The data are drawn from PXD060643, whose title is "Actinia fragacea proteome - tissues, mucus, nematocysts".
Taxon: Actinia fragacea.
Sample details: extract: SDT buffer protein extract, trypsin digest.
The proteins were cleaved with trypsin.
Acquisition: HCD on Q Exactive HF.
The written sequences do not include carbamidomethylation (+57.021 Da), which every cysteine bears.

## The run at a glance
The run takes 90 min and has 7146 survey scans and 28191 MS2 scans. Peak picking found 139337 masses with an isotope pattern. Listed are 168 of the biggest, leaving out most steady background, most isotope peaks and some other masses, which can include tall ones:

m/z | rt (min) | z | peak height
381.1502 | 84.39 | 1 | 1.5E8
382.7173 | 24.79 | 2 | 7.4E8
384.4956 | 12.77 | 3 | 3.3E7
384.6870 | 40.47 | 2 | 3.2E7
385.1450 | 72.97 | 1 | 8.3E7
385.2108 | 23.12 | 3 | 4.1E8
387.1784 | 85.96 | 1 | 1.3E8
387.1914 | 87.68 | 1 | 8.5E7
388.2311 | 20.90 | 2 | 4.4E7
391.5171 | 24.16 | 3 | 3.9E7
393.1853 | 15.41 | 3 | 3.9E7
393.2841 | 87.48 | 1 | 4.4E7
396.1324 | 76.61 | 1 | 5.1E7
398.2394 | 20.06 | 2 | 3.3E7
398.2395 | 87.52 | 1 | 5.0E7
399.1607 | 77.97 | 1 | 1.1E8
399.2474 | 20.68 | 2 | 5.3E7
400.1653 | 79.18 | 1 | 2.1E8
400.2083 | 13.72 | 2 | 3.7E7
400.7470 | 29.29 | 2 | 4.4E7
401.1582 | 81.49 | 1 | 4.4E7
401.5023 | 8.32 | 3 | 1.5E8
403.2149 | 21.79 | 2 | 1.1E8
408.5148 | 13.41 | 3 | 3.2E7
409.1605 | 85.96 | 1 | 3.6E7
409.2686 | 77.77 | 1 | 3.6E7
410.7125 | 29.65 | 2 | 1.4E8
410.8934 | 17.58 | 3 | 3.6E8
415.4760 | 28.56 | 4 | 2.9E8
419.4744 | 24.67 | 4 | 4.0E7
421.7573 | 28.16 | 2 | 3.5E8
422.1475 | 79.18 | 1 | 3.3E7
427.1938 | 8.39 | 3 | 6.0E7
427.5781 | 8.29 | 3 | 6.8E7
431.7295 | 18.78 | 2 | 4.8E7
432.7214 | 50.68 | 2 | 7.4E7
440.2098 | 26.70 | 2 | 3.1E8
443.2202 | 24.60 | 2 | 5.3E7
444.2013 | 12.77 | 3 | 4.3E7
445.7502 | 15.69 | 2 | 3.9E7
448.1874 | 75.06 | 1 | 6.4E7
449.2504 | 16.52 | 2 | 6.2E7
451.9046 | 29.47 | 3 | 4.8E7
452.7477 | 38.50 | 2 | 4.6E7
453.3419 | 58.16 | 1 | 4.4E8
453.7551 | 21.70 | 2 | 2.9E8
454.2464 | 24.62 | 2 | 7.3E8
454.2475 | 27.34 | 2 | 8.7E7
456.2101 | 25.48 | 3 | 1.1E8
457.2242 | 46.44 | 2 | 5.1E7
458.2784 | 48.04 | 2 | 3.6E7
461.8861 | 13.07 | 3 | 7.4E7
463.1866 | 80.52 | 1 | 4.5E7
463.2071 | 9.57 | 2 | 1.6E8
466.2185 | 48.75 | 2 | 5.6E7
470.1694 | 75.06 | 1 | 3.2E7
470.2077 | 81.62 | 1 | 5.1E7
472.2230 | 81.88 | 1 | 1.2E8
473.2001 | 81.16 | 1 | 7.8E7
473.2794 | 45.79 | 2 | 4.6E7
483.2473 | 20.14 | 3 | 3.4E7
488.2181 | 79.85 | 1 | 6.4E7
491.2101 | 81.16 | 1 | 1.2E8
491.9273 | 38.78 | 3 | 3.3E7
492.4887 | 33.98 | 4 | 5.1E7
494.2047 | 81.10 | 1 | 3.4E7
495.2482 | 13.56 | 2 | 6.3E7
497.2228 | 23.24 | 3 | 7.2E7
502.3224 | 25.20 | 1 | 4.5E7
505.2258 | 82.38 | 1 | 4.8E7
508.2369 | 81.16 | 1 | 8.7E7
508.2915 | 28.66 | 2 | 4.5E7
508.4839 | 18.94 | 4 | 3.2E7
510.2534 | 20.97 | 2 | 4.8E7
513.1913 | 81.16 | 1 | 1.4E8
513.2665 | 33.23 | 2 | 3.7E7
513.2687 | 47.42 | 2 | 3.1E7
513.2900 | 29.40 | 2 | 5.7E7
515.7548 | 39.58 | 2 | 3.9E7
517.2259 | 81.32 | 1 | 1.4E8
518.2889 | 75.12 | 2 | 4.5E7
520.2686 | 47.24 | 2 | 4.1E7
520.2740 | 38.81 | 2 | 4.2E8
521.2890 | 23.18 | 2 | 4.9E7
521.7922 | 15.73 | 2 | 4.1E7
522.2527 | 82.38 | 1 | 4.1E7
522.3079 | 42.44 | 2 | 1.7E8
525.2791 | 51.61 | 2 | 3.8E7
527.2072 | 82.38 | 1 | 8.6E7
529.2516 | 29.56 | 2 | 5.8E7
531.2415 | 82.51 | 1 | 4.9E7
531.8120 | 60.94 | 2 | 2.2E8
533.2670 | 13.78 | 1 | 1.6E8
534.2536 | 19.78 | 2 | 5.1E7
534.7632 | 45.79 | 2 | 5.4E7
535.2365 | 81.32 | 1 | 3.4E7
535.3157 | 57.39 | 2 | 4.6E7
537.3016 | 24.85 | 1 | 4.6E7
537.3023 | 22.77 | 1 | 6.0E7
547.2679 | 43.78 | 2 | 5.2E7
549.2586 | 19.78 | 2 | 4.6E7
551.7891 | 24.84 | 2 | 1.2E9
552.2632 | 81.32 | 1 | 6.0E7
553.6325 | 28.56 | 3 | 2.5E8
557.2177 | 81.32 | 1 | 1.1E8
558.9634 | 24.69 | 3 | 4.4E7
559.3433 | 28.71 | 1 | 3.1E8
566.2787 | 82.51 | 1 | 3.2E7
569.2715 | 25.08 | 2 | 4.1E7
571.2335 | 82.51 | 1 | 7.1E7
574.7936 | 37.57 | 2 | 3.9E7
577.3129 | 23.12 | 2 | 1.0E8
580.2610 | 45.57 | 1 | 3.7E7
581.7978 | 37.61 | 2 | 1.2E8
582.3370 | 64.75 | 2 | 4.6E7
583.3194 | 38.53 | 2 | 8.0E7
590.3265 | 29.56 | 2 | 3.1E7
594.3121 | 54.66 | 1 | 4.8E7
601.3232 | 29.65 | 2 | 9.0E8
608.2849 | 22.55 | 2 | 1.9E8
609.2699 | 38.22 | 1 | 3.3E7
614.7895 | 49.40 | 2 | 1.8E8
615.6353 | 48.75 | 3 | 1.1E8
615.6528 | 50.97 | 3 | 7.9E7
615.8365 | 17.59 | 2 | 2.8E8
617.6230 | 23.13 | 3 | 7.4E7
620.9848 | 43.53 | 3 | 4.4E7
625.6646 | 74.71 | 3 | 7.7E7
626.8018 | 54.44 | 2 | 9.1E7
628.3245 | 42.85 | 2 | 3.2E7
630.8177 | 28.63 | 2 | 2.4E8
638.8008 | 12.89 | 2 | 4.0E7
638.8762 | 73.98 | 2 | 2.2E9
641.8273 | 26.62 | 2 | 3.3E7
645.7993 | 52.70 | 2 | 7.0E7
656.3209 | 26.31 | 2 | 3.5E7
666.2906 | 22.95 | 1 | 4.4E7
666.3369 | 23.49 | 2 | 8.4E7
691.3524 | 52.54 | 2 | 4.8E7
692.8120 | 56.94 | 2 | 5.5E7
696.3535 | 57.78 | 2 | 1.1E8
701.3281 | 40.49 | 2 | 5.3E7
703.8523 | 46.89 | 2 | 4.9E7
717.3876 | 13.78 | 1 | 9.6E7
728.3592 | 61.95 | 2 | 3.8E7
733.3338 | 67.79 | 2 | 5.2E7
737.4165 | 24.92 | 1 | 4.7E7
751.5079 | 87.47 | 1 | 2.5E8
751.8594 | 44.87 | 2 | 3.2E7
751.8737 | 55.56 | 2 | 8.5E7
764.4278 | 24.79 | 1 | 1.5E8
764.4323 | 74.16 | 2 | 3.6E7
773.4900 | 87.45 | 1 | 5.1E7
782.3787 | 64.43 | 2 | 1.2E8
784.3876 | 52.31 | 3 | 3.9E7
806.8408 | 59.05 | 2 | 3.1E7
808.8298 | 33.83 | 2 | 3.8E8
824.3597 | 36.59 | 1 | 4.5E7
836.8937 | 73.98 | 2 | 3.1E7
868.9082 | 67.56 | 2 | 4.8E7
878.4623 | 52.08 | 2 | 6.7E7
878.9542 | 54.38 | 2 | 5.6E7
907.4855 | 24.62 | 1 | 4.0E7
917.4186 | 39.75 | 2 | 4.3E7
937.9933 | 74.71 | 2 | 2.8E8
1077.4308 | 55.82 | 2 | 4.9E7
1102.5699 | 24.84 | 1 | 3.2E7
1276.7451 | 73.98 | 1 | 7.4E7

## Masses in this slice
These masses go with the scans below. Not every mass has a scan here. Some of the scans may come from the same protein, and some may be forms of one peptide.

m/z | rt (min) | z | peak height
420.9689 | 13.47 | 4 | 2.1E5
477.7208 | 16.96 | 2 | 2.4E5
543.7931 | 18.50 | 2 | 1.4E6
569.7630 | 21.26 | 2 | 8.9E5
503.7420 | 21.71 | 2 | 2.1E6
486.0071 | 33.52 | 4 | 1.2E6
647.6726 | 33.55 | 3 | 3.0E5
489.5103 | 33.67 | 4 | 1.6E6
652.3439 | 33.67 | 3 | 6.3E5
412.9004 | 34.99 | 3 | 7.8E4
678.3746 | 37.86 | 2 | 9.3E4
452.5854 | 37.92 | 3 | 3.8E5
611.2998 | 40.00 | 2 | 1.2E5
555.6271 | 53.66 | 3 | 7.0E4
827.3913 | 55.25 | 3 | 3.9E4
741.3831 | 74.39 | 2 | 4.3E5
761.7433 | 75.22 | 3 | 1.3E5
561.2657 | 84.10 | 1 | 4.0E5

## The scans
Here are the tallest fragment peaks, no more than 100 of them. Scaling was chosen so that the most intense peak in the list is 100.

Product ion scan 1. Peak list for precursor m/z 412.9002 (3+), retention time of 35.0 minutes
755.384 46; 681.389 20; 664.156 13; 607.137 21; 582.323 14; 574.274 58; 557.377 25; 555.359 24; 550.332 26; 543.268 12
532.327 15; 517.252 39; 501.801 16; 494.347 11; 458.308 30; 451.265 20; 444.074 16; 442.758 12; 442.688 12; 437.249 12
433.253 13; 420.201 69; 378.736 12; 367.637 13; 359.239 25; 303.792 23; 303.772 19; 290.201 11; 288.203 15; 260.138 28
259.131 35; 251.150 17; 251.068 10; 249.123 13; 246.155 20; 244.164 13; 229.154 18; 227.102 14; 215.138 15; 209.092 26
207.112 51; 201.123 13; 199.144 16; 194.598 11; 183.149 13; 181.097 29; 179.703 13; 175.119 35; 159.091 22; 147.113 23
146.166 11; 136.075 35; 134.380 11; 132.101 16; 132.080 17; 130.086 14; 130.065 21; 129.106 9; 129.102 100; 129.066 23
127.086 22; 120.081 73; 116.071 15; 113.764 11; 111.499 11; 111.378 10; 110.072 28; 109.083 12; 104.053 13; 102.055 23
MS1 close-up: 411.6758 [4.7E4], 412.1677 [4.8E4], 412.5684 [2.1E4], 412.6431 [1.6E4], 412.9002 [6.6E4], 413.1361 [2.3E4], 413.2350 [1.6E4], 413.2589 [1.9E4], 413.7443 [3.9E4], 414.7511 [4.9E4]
Call: LHSLVIGPGMGR
Chance of being right: 99%
Protein: ATP-dependent (S)-NAD(P)H-hydrate dehydratase (LOC116304332, A0A6P8ISN3, Actinia tenebrosa)
Marked peaks: y1 = 175.119; y4 = 420.201; y5 = 517.252; y5^2 = 259.131; y6 = 574.274; b2 = 251.150; b4 = 451.265; b5 = 550.332; b4-H2O = 433.253; b5-H2O = 532.327; int. HSLV = 437.249; imm M = 104.053; imm H = 110.072

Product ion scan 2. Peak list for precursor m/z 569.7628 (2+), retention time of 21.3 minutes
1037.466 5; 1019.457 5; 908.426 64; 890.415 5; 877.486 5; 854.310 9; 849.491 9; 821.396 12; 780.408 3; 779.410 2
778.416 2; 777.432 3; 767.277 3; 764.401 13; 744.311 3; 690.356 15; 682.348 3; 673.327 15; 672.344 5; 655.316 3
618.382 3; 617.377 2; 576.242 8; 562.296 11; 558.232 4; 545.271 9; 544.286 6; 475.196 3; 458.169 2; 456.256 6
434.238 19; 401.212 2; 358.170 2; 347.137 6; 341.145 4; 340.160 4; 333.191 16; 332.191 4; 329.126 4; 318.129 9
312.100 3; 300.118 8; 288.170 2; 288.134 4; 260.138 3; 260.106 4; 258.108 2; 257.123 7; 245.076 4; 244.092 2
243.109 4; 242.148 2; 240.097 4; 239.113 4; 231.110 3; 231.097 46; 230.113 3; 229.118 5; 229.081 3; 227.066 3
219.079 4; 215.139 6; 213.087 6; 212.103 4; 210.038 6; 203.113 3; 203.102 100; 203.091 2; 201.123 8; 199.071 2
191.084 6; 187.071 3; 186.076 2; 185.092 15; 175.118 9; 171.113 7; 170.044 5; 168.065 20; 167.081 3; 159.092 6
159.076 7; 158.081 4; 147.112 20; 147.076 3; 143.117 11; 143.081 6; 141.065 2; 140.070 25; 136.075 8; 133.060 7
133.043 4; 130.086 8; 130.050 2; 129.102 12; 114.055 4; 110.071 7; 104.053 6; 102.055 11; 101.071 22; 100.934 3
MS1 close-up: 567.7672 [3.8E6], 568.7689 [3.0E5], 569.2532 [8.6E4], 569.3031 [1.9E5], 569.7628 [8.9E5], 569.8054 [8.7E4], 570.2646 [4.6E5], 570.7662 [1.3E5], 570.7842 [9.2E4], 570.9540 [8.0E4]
Call: TESMQQTWK
Chance of being right: 99%
Protein: FK506-binding protein 5-like (LOC116290839, A0A6P8HFQ2, Actinia tenebrosa)
Marked peaks: y1 = 147.112; y2 = 333.191; y3 = 434.238; y4 = 562.296; y5 = 690.356; y6 = 821.396; y7 = 908.426; y8 = 1037.466; b2 = 231.097; b3 = 318.129; y1-H2O = 129.102; y1-NH3 = 130.086; y4-H2O = 544.286; y4-NH3 = 545.271; y5-H2O = 672.344; y5-NH3 = 673.327; y7-H2O = 890.415; y8-H2O = 1019.457; b2-H2O = 213.087; b3-H2O = 300.118; a2 = 203.102; int. SM-CO = 191.084; int. QT-H2O = 212.103; int. SM = 219.079; int. QT = 230.113; int. QQ = 257.123; int. MQ = 260.106; int. TW-CO = 260.138; int. TW = 288.134; int. SMQ-H2O = 329.126; int. QQT-H2O = 340.160; int. SMQ = 347.137; int. QQT = 358.170; int. SMQQ = 475.196; imm Q = 101.071; imm E = 102.055; imm M = 104.053; imm W = 159.092

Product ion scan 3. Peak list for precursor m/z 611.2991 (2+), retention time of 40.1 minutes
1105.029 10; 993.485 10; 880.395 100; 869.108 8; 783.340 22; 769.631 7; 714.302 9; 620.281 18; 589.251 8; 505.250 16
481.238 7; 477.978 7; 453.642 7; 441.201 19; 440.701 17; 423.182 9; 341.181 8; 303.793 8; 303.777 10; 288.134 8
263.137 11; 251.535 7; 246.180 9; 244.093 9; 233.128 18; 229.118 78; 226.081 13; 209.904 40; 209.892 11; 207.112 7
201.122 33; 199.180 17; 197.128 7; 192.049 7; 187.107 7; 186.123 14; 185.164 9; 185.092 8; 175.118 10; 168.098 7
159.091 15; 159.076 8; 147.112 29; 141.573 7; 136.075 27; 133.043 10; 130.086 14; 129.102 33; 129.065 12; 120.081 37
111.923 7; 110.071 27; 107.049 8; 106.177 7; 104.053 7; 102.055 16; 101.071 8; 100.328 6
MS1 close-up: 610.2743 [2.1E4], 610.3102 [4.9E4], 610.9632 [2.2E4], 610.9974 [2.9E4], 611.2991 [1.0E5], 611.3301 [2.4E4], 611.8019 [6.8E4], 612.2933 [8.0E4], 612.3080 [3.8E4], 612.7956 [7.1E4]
Call: VEIPYDACVR
Chance of being right: 99%
Protein: FK506-binding protein 5-like (LOC116290839, A0A6P8HFQ2, Actinia tenebrosa)
Marked peaks: y1 = 175.118; y4 = 505.250; y5 = 620.281; y6 = 783.340; y7 = 880.395; y7^2 = 440.701; y8 = 993.485; b2 = 229.118; a2 = 201.122; imm E = 102.055; imm C(cam) = 133.043; imm Y = 136.075; y7^2 isotope = 441.201

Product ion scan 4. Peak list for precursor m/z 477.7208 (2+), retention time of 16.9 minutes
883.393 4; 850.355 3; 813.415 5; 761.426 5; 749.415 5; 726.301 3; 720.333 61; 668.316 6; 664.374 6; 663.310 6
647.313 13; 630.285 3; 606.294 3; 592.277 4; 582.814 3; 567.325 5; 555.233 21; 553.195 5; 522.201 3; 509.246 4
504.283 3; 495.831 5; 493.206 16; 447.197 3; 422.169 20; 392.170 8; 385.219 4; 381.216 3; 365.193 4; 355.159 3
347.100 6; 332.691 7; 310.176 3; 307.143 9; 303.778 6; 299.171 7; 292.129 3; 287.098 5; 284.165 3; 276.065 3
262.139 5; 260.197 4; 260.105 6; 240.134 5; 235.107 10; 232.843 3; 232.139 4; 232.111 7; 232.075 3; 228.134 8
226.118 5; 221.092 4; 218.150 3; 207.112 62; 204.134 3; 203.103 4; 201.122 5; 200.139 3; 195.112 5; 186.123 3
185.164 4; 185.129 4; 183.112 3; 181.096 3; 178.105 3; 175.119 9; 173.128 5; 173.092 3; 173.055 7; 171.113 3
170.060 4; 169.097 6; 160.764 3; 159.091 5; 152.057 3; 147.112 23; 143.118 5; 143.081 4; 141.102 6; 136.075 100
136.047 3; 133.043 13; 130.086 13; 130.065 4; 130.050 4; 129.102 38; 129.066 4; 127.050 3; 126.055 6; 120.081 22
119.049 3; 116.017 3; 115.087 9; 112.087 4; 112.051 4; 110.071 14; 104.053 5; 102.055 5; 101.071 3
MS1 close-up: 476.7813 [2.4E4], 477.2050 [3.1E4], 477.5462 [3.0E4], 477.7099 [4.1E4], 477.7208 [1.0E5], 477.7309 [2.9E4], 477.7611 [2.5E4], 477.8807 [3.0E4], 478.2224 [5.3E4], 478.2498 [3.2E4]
Call: AYGGLACDK
Chance of being right: 99%
Protein: Uncharacterized protein LOC116298900 (LOC116298900, A0A6P8I7V3, Actinia tenebrosa)
Marked peaks: y1 = 147.112; y2 = 262.139; y3 = 422.169; y4 = 493.206; y5 = 606.294; y6 = 663.310; y7 = 720.333; y8 = 883.393; b2 = 235.107; b3 = 292.129; y1-H2O = 129.102; y1-NH3 = 130.086; a2 = 207.112; int. GL-CO = 143.118; int. GL = 171.113; int. LA = 185.129; int. YG = 221.092; int. GGL = 228.134; int. AC = 232.075; int. CD = 276.065; int. GGLA = 299.171; int. ACD = 347.100; imm C(cam) = 133.043; imm Y = 136.075

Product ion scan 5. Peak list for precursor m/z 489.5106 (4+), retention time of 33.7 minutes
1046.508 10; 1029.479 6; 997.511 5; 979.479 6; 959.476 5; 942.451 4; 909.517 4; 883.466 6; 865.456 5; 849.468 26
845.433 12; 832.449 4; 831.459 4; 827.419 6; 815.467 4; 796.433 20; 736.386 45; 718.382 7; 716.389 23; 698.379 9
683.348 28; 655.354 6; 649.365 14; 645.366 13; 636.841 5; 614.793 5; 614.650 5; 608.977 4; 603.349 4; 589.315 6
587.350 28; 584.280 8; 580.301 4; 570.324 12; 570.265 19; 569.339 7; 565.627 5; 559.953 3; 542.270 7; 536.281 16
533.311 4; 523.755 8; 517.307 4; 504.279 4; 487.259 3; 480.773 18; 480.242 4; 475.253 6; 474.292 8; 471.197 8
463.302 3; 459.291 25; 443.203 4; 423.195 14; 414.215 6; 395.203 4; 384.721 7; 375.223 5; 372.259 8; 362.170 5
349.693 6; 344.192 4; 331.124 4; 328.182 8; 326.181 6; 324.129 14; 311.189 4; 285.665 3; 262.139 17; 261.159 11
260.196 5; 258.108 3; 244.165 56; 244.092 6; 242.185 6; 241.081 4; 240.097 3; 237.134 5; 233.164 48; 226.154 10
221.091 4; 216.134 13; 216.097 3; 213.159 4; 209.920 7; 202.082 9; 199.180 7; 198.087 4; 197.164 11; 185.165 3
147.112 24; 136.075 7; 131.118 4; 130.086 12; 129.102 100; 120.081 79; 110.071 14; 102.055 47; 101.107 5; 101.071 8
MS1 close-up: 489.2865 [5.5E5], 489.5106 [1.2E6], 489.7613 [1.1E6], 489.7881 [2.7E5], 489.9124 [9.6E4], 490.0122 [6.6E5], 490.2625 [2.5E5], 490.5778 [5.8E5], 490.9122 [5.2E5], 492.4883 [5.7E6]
Call: unidentified

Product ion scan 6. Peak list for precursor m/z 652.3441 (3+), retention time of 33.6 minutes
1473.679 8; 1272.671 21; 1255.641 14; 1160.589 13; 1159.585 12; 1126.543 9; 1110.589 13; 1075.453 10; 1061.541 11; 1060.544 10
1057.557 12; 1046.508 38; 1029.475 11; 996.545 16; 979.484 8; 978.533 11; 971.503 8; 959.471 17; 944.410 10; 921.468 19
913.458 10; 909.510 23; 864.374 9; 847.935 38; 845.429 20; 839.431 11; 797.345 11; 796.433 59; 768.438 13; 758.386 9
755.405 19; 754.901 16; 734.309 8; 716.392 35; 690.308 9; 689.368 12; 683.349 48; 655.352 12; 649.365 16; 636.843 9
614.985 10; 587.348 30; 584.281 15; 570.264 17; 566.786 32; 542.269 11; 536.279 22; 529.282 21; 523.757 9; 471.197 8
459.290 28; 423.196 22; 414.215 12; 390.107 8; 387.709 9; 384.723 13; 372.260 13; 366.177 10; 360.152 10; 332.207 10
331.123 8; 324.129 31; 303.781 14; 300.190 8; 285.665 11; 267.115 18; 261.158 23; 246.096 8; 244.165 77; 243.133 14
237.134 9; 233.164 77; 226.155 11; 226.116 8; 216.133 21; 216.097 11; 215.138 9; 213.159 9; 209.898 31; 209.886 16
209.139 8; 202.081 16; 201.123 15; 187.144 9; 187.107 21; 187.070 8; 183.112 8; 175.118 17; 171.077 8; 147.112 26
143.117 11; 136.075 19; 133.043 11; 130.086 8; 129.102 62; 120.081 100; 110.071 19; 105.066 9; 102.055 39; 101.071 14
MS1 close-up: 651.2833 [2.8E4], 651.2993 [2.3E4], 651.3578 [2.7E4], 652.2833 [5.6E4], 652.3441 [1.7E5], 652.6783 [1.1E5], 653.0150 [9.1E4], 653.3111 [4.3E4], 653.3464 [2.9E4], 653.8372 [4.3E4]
Call: unknown

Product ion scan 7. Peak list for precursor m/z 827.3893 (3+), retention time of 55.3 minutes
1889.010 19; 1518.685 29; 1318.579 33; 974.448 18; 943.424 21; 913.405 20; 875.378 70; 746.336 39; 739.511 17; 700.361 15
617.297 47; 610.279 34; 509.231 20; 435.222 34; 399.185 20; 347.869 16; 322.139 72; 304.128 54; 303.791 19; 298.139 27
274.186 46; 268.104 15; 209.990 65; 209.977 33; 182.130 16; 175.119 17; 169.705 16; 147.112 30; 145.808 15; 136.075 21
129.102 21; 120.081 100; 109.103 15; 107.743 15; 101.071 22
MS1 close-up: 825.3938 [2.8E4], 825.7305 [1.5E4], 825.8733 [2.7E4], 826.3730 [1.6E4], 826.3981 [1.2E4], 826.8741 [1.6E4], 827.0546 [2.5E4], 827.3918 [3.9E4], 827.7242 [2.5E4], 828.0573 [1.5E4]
Call: SSFIPAETQTVTDQVEEGGNDVR with an M+1 precursor
Chance of being right: 90%
Protein: Uncharacterized protein LOC116301037 (LOC116301037, A0A6P8IGJ0, Actinia tenebrosa)
Marked peaks: y1 = 175.119; y2 = 274.186; y6 = 617.297; y7 = 746.336; y8 = 875.378; y9 = 974.448; y12 = 1318.579; y14 = 1518.685; b3 = 322.139; b4 = 435.222; b3-H2O = 304.128; int. PAE = 298.139; int. PAET = 399.185; imm Q = 101.071; imm F = 120.081

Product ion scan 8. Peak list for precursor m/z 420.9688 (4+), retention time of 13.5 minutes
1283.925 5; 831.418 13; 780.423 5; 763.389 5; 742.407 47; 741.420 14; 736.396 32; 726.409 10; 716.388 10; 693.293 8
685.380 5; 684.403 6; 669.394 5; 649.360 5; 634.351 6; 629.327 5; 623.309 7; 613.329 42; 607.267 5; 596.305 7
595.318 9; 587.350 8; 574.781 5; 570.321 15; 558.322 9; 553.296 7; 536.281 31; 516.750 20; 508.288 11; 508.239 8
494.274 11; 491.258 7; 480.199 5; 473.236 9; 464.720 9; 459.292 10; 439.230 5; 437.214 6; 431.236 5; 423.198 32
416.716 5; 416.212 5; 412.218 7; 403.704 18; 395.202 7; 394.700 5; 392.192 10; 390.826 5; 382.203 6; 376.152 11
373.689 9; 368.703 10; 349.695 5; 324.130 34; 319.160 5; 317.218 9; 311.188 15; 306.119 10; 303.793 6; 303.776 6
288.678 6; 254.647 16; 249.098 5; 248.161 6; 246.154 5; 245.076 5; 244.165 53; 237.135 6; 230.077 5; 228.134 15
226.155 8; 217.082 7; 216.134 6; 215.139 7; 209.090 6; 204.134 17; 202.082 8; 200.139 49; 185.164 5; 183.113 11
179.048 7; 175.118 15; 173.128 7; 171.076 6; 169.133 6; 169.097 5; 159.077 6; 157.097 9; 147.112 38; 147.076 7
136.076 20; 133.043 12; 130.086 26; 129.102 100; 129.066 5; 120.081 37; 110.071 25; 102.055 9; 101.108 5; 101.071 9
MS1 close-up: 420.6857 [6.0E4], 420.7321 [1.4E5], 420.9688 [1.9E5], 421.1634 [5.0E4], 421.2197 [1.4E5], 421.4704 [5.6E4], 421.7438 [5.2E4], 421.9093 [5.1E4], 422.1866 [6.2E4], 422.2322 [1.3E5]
Call: GEHVLLSNDEQSKPK
Chance of being right: 99%
Protein: FK506-binding protein 5-like (LOC116290839, A0A6P8HFQ2, Actinia tenebrosa)
Marked peaks: y1 = 147.112; y2 = 244.165; y4 = 459.292; y5 = 587.350; y6 = 716.388; y7 = 831.418; y7^2 = 416.212; y8^2 = 473.236; y9^2 = 516.750; b3 = 324.130; b4 = 423.198; b5 = 536.281; b6 = 649.360; b7 = 736.396; b7^2 = 368.703; y1-H2O = 129.102; y1-NH3 = 130.086; y2-H2O = 226.155; y5-NH3 = 570.321; y6-H2O^2 = 349.695; y8-NH3^2 = 464.720; y9-NH3^2 = 508.239; b3-H2O = 306.119; a2 = 159.077; a4 = 395.202; a5 = 508.288; p-NH3^4 = 416.716; imm Q = 101.071; imm K = 101.108; imm E = 102.055; imm H = 110.071

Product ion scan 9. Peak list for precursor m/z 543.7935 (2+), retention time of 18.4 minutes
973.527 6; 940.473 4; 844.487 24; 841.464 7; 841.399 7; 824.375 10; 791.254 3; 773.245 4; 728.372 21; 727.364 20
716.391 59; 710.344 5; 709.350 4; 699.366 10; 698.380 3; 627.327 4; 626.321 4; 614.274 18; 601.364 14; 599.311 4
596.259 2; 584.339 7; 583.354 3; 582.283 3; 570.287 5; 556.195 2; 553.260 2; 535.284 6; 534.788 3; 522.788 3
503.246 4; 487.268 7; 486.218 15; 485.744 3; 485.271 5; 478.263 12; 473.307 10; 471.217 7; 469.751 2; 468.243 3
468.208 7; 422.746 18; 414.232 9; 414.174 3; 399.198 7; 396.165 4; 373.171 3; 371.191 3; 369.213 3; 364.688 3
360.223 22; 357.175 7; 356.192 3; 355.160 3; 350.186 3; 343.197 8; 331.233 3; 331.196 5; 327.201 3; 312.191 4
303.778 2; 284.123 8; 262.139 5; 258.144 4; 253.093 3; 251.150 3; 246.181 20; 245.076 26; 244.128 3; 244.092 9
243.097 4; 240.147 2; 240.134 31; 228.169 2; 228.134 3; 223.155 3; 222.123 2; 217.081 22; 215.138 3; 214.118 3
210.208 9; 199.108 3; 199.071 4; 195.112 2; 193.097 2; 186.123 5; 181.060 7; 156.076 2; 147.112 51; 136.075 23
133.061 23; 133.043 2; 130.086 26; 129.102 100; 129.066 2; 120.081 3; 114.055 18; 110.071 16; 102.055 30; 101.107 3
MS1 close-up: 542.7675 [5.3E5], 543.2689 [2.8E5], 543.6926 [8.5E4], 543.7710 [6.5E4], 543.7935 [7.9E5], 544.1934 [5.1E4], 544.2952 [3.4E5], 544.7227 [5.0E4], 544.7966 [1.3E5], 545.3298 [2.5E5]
Call: [Acetyl]-AEKDQINVK
Chance of being right: 99%
Protein: FK506-binding protein 5-like (LOC116290839, A0A6P8HFQ2, Actinia tenebrosa)
Marked peaks: y1 = 147.112; y2 = 246.181; y3 = 360.223; y4 = 473.307; y5 = 601.364; y6 = 716.391; y7 = 844.487; y7^2 = 422.746; y8 = 973.527; y8^2 = 487.268; b1 = 114.055; b2 = 243.097; b3 = 371.191; b4 = 486.218; b5 = 614.274; b6 = 727.364; b7 = 841.399; b8 = 940.473; y1-H2O = 129.102; y1-NH3 = 130.086; y2-H2O = 228.169; y5-NH3 = 584.339; y6-H2O = 698.380; y6-NH3 = 699.366; y6-NH3^2 = 350.186; y7-NH3^2 = 414.232; y8-H2O^2 = 478.263; b4-H2O = 468.208; b5-H2O = 596.259; b6-H2O = 709.350; b7-NH3 = 824.375; a3 = 343.197; p-H2O^2 = 534.788; int. NV-CO = 186.123; int. NV = 214.118; int. IN = 228.134; int. EK-H2O = 240.134; int. DQ = 244.092; int. KD = 244.128; int. EK = 258.144; int. INV = 327.201; int. EKD-H2O = 355.160; int. QIN = 356.192; int. DQI = 357.175; int. EKD = 373.171; int. DQIN = 471.217; int. KDQI = 485.271; imm K = 101.107; imm E = 102.055

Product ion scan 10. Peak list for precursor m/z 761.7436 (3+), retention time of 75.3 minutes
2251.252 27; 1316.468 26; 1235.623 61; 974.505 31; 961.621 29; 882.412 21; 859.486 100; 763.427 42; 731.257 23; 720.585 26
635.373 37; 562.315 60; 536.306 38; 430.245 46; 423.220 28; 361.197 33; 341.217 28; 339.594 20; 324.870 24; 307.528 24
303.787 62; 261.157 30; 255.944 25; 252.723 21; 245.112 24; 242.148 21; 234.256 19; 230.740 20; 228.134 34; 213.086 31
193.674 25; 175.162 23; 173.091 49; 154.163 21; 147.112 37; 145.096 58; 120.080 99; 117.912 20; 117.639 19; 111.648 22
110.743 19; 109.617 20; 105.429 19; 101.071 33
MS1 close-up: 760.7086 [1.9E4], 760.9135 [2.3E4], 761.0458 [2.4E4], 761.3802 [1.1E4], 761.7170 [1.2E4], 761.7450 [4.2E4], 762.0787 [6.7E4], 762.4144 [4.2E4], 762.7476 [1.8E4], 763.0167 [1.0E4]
Call: TAPDPLLVQLFNDPTVTSLNK
Chance of being right: 90%
Protein: Uncharacterized protein LOC116301037 (LOC116301037, A0A6P8IGJ0, Actinia tenebrosa)
Marked peaks: y1 = 147.112; y2 = 261.157; y5 = 562.315; y8 = 859.486; y8^2 = 430.245; y9 = 974.505; y11 = 1235.623; b2 = 173.091; a2 = 145.096; a3 = 242.148; int. PD = 213.086; int. VQ = 228.134; int. LVQ = 341.217; int. PDPL = 423.220; int. PDPLL = 536.306; int. PDPLLV = 635.373; imm Q = 101.071; imm F = 120.080

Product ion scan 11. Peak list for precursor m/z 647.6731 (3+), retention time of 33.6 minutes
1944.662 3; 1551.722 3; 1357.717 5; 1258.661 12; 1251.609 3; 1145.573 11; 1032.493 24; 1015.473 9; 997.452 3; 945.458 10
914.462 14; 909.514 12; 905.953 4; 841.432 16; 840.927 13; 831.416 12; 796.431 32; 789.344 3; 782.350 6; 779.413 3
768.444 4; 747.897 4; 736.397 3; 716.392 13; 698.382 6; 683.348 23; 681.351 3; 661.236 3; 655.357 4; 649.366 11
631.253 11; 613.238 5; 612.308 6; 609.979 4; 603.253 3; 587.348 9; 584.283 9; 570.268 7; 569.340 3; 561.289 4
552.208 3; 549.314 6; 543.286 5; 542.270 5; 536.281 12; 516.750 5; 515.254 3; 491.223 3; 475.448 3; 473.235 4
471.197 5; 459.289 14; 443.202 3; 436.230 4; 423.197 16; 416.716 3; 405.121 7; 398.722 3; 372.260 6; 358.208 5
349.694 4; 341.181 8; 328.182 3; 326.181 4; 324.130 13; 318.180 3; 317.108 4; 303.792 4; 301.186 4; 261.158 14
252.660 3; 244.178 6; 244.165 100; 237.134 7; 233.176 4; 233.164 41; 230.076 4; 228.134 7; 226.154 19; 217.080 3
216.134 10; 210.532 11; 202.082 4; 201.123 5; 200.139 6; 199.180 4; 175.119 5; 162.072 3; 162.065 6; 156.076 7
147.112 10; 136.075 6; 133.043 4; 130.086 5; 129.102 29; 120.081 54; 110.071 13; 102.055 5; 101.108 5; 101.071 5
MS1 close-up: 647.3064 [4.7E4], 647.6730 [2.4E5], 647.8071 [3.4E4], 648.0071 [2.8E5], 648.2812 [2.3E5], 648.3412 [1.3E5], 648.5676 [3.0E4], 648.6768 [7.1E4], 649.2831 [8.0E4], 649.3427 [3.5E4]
Compared with scan 8, this peptide measures about 260.15 Da heavier. The peaks in common include that scan's y1, y2, y4, y5, y6, y7, y8^2 and y9^2. Moved by the same mass: scan 8's b3 to 584.283 (b5 here), b4 to 683.348 (b6 here), b5 to 796.431 (b7 here), b6 to 909.514 (b8 here).
Call: LFGEHVLLSNDEQSKPK
Chance of being right: 99%
Protein: FK506-binding protein 5-like (LOC116290839, A0A6P8HFQ2, Actinia tenebrosa)
Marked peaks: y1 = 147.112; y2 = 244.165; y3 = 372.260; y4 = 459.289; y5 = 587.348; y6 = 716.392; y7 = 831.416; y8 = 945.458; y8^2 = 473.235; y9 = 1032.493; y9^2 = 516.750; y10 = 1145.573; y11 = 1258.661; y12 = 1357.717; y13^2 = 747.897; y15^2 = 840.927; y16^2 = 914.462; y16^3 = 609.979; b2 = 261.158; b3 = 318.180; b5 = 584.283; b6 = 683.348; b7 = 796.431; b7^2 = 398.722; b8 = 909.514; y1-H2O = 129.102; y1-NH3 = 130.086; y2-H2O = 226.154; y5-H2O = 569.340; y6-H2O = 698.382; y6-H2O^2 = 349.694; y9-NH3 = 1015.473; y16-NH3^2 = 905.953; a2 = 233.164; a6 = 655.357; int. LS = 201.123; int. SN = 202.082; int. SK = 216.134; int. ND = 230.076; int. HV = 237.134; int. SND = 317.108; int. GEH = 324.130; int. GEHV = 423.197; int. FGEH = 471.197; imm Q = 101.071; imm K = 101.108; imm E = 102.055; imm H = 110.071; imm F = 120.081; y15^2 isotope = 841.432

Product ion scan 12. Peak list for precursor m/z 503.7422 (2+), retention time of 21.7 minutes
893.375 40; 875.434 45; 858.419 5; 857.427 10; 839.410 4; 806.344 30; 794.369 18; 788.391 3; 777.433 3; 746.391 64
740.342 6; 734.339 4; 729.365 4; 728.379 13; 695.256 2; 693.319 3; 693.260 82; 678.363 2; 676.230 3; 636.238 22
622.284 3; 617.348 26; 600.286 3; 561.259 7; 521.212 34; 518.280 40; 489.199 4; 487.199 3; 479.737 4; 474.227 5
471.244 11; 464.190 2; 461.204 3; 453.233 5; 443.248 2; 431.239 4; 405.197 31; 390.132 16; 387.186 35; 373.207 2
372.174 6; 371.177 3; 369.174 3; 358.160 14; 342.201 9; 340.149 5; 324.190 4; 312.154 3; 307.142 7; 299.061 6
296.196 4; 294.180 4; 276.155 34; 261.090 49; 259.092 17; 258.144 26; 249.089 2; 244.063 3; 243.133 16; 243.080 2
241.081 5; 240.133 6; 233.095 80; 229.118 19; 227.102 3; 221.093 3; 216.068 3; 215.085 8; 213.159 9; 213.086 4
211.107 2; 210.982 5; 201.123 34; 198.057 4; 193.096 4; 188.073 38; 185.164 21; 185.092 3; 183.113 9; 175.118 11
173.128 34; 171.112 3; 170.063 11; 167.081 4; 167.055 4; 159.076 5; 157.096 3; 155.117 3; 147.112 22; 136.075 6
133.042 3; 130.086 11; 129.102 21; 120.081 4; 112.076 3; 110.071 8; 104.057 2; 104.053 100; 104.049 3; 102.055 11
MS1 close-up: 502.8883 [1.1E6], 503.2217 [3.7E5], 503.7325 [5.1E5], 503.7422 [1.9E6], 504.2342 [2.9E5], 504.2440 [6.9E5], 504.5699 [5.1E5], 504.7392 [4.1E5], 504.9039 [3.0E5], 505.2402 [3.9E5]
Call: MEEVIEEK
Chance of being right: 99%
Protein: FK506-binding protein 5-like (LOC116290839, A0A6P8HFQ2, Actinia tenebrosa)
Marked peaks: y1 = 147.112; y2 = 276.155; y3 = 405.197; y4 = 518.280; y5 = 617.348; y6 = 746.391; y7 = 875.434; b2 = 261.090; b3 = 390.132; b4 = 489.199; y1-H2O = 129.102; y1-NH3 = 130.086; y2-H2O = 258.144; y3-H2O = 387.186; y6-H2O = 728.379; y6-NH3 = 729.365; y7-H2O = 857.427; b2-H2O = 243.080; a2 = 233.095; a4 = 461.204; int. VI-CO = 185.164; int. EV-CO = 201.123; int. EV-H2O = 211.107; int. VI = 213.159; int. EV = 229.118; int. EE-H2O = 241.081; int. IE = 243.133; int. EE = 259.092; int. EVI-H2O = 324.190; int. EEV-H2O = 340.149; int. EVI = 342.201; int. EEV = 358.160; int. IEE = 372.174; int. EEVI = 471.244; imm E = 102.055; imm M = 104.053

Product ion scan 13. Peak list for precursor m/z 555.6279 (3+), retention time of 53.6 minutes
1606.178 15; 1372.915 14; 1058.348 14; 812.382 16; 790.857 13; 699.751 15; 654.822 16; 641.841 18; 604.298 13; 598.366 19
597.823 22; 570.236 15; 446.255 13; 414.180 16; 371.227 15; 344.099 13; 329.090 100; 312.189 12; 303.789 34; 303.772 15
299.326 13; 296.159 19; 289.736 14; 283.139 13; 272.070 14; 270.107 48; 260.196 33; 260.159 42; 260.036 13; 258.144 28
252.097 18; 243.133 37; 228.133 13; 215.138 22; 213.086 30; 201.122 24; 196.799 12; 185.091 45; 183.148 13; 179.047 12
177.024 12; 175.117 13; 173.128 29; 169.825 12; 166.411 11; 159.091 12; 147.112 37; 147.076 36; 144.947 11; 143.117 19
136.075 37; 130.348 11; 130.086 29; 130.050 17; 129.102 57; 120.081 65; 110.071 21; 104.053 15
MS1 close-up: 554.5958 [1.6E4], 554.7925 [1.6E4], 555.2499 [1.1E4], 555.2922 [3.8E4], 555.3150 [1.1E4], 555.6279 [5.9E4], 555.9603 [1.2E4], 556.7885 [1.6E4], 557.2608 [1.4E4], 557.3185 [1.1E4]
Call: unknown

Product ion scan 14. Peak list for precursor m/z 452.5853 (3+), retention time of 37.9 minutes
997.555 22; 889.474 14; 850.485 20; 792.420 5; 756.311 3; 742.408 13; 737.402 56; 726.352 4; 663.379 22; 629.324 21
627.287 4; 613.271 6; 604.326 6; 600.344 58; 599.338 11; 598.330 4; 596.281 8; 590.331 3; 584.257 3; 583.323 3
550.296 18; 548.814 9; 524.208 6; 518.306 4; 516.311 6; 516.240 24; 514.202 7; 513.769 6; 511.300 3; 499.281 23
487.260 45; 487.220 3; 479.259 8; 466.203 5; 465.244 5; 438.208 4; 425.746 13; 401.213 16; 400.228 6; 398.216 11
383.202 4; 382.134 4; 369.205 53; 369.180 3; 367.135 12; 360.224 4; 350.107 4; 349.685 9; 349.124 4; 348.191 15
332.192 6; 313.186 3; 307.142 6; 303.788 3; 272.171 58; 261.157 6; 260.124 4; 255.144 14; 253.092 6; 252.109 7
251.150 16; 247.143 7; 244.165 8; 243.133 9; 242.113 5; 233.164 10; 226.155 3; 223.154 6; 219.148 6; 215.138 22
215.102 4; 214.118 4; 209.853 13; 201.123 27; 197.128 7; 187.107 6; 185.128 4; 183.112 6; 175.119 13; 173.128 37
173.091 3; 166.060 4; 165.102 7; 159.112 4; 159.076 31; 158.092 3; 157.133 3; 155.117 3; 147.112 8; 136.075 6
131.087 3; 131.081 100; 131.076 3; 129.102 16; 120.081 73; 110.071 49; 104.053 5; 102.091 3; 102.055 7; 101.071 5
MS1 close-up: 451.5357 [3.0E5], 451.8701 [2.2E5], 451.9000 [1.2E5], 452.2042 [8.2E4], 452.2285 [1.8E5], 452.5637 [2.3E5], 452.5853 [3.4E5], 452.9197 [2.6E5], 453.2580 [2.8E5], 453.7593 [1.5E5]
Call: SATVFLHLSQPR
Chance of being right: 99%
Protein: FK506-binding protein 5-like (LOC116290839, A0A6P8HFQ2, Actinia tenebrosa)
Marked peaks: y1 = 175.119; y2 = 272.171; y3 = 400.228; y4 = 487.260; y5 = 600.344; y6 = 737.402; y6^2 = 369.205; y7 = 850.485; y7^2 = 425.746; y8 = 997.555; y8^2 = 499.281; y9^2 = 548.814; y10^2 = 599.338; b2 = 159.076; b3 = 260.124; y1-NH3 = 158.092; y2-NH3 = 255.144; y3-NH3 = 383.202; y5-NH3 = 583.323; y10-H2O^2 = 590.331; b3-H2O = 242.113; a2 = 131.081; int. AT = 173.091; int. TV-CO = 173.128; int. TV-H2O = 183.112; int. TV = 201.123; int. VF-CO = 219.148; int. LH-CO = 223.154; int. FL-CO = 233.164; int. VF = 247.143; int. LH = 251.150; int. FL = 261.157; int. TVF = 348.191; int. VFL = 360.224; int. FLH = 398.216; int. FLHL = 511.300; imm Q = 101.071; imm H = 110.071; imm F = 120.081

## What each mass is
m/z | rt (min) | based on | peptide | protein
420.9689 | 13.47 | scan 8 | GEHVLLSNDEQSKPK | FK506-binding protein 5-like (A0A6P8HFQ2)
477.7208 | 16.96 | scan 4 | AYGGLACDK | Uncharacterized protein LOC116298900 (A0A6P8I7V3)
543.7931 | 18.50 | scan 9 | [Acetyl]-AEKDQINVK | FK506-binding protein 5-like (A0A6P8HFQ2)
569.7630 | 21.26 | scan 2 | TESMQQTWK | FK506-binding protein 5-like (A0A6P8HFQ2)
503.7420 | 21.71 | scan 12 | MEEVIEEK | FK506-binding protein 5-like (A0A6P8HFQ2)
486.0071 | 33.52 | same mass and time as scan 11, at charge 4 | LFGEHVLLSNDEQSKPK | FK506-binding protein 5-like (A0A6P8HFQ2)
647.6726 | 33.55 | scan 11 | LFGEHVLLSNDEQSKPK | FK506-binding protein 5-like (A0A6P8HFQ2)
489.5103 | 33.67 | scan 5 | unknown | -
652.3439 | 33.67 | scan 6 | unknown | -
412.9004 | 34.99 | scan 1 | LHSLVIGPGMGR | ATP-dependent (S)-NAD(P)H-hydrate dehydratase (A0A6P8ISN3)
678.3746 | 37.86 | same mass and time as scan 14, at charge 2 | SATVFLHLSQPR | FK506-binding protein 5-like (A0A6P8HFQ2)
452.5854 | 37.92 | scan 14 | SATVFLHLSQPR | FK506-binding protein 5-like (A0A6P8HFQ2)
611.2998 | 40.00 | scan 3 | VEIPYDACVR | FK506-binding protein 5-like (A0A6P8HFQ2)
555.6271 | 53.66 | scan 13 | unknown | -
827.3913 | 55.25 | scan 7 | SSFIPAETQTVTDQVEEGGNDVR with an M+1 precursor | Uncharacterized protein LOC116301037 (A0A6P8IGJ0)
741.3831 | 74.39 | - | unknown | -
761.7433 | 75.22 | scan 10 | TAPDPLLVQLFNDPTVTSLNK | Uncharacterized protein LOC116301037 (A0A6P8IGJ0)
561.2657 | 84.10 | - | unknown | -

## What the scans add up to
- Scans 2, 3, 8, 9, 11, 12 and 14: 7 peptides of FK506-binding protein 5-like (LOC116290839, A0A6P8HFQ2, Actinia tenebrosa). These scans cover residues 2-10, 227-238, 289-296, 302-310, 356-372 and 483-492 of its 643 residues.
- Scans 7 and 10: 2 peptides of Uncharacterized protein LOC116301037 (LOC116301037, A0A6P8IGJ0, Actinia tenebrosa). These scans cover residues 31-51 and 159-181 of its 3003 residues.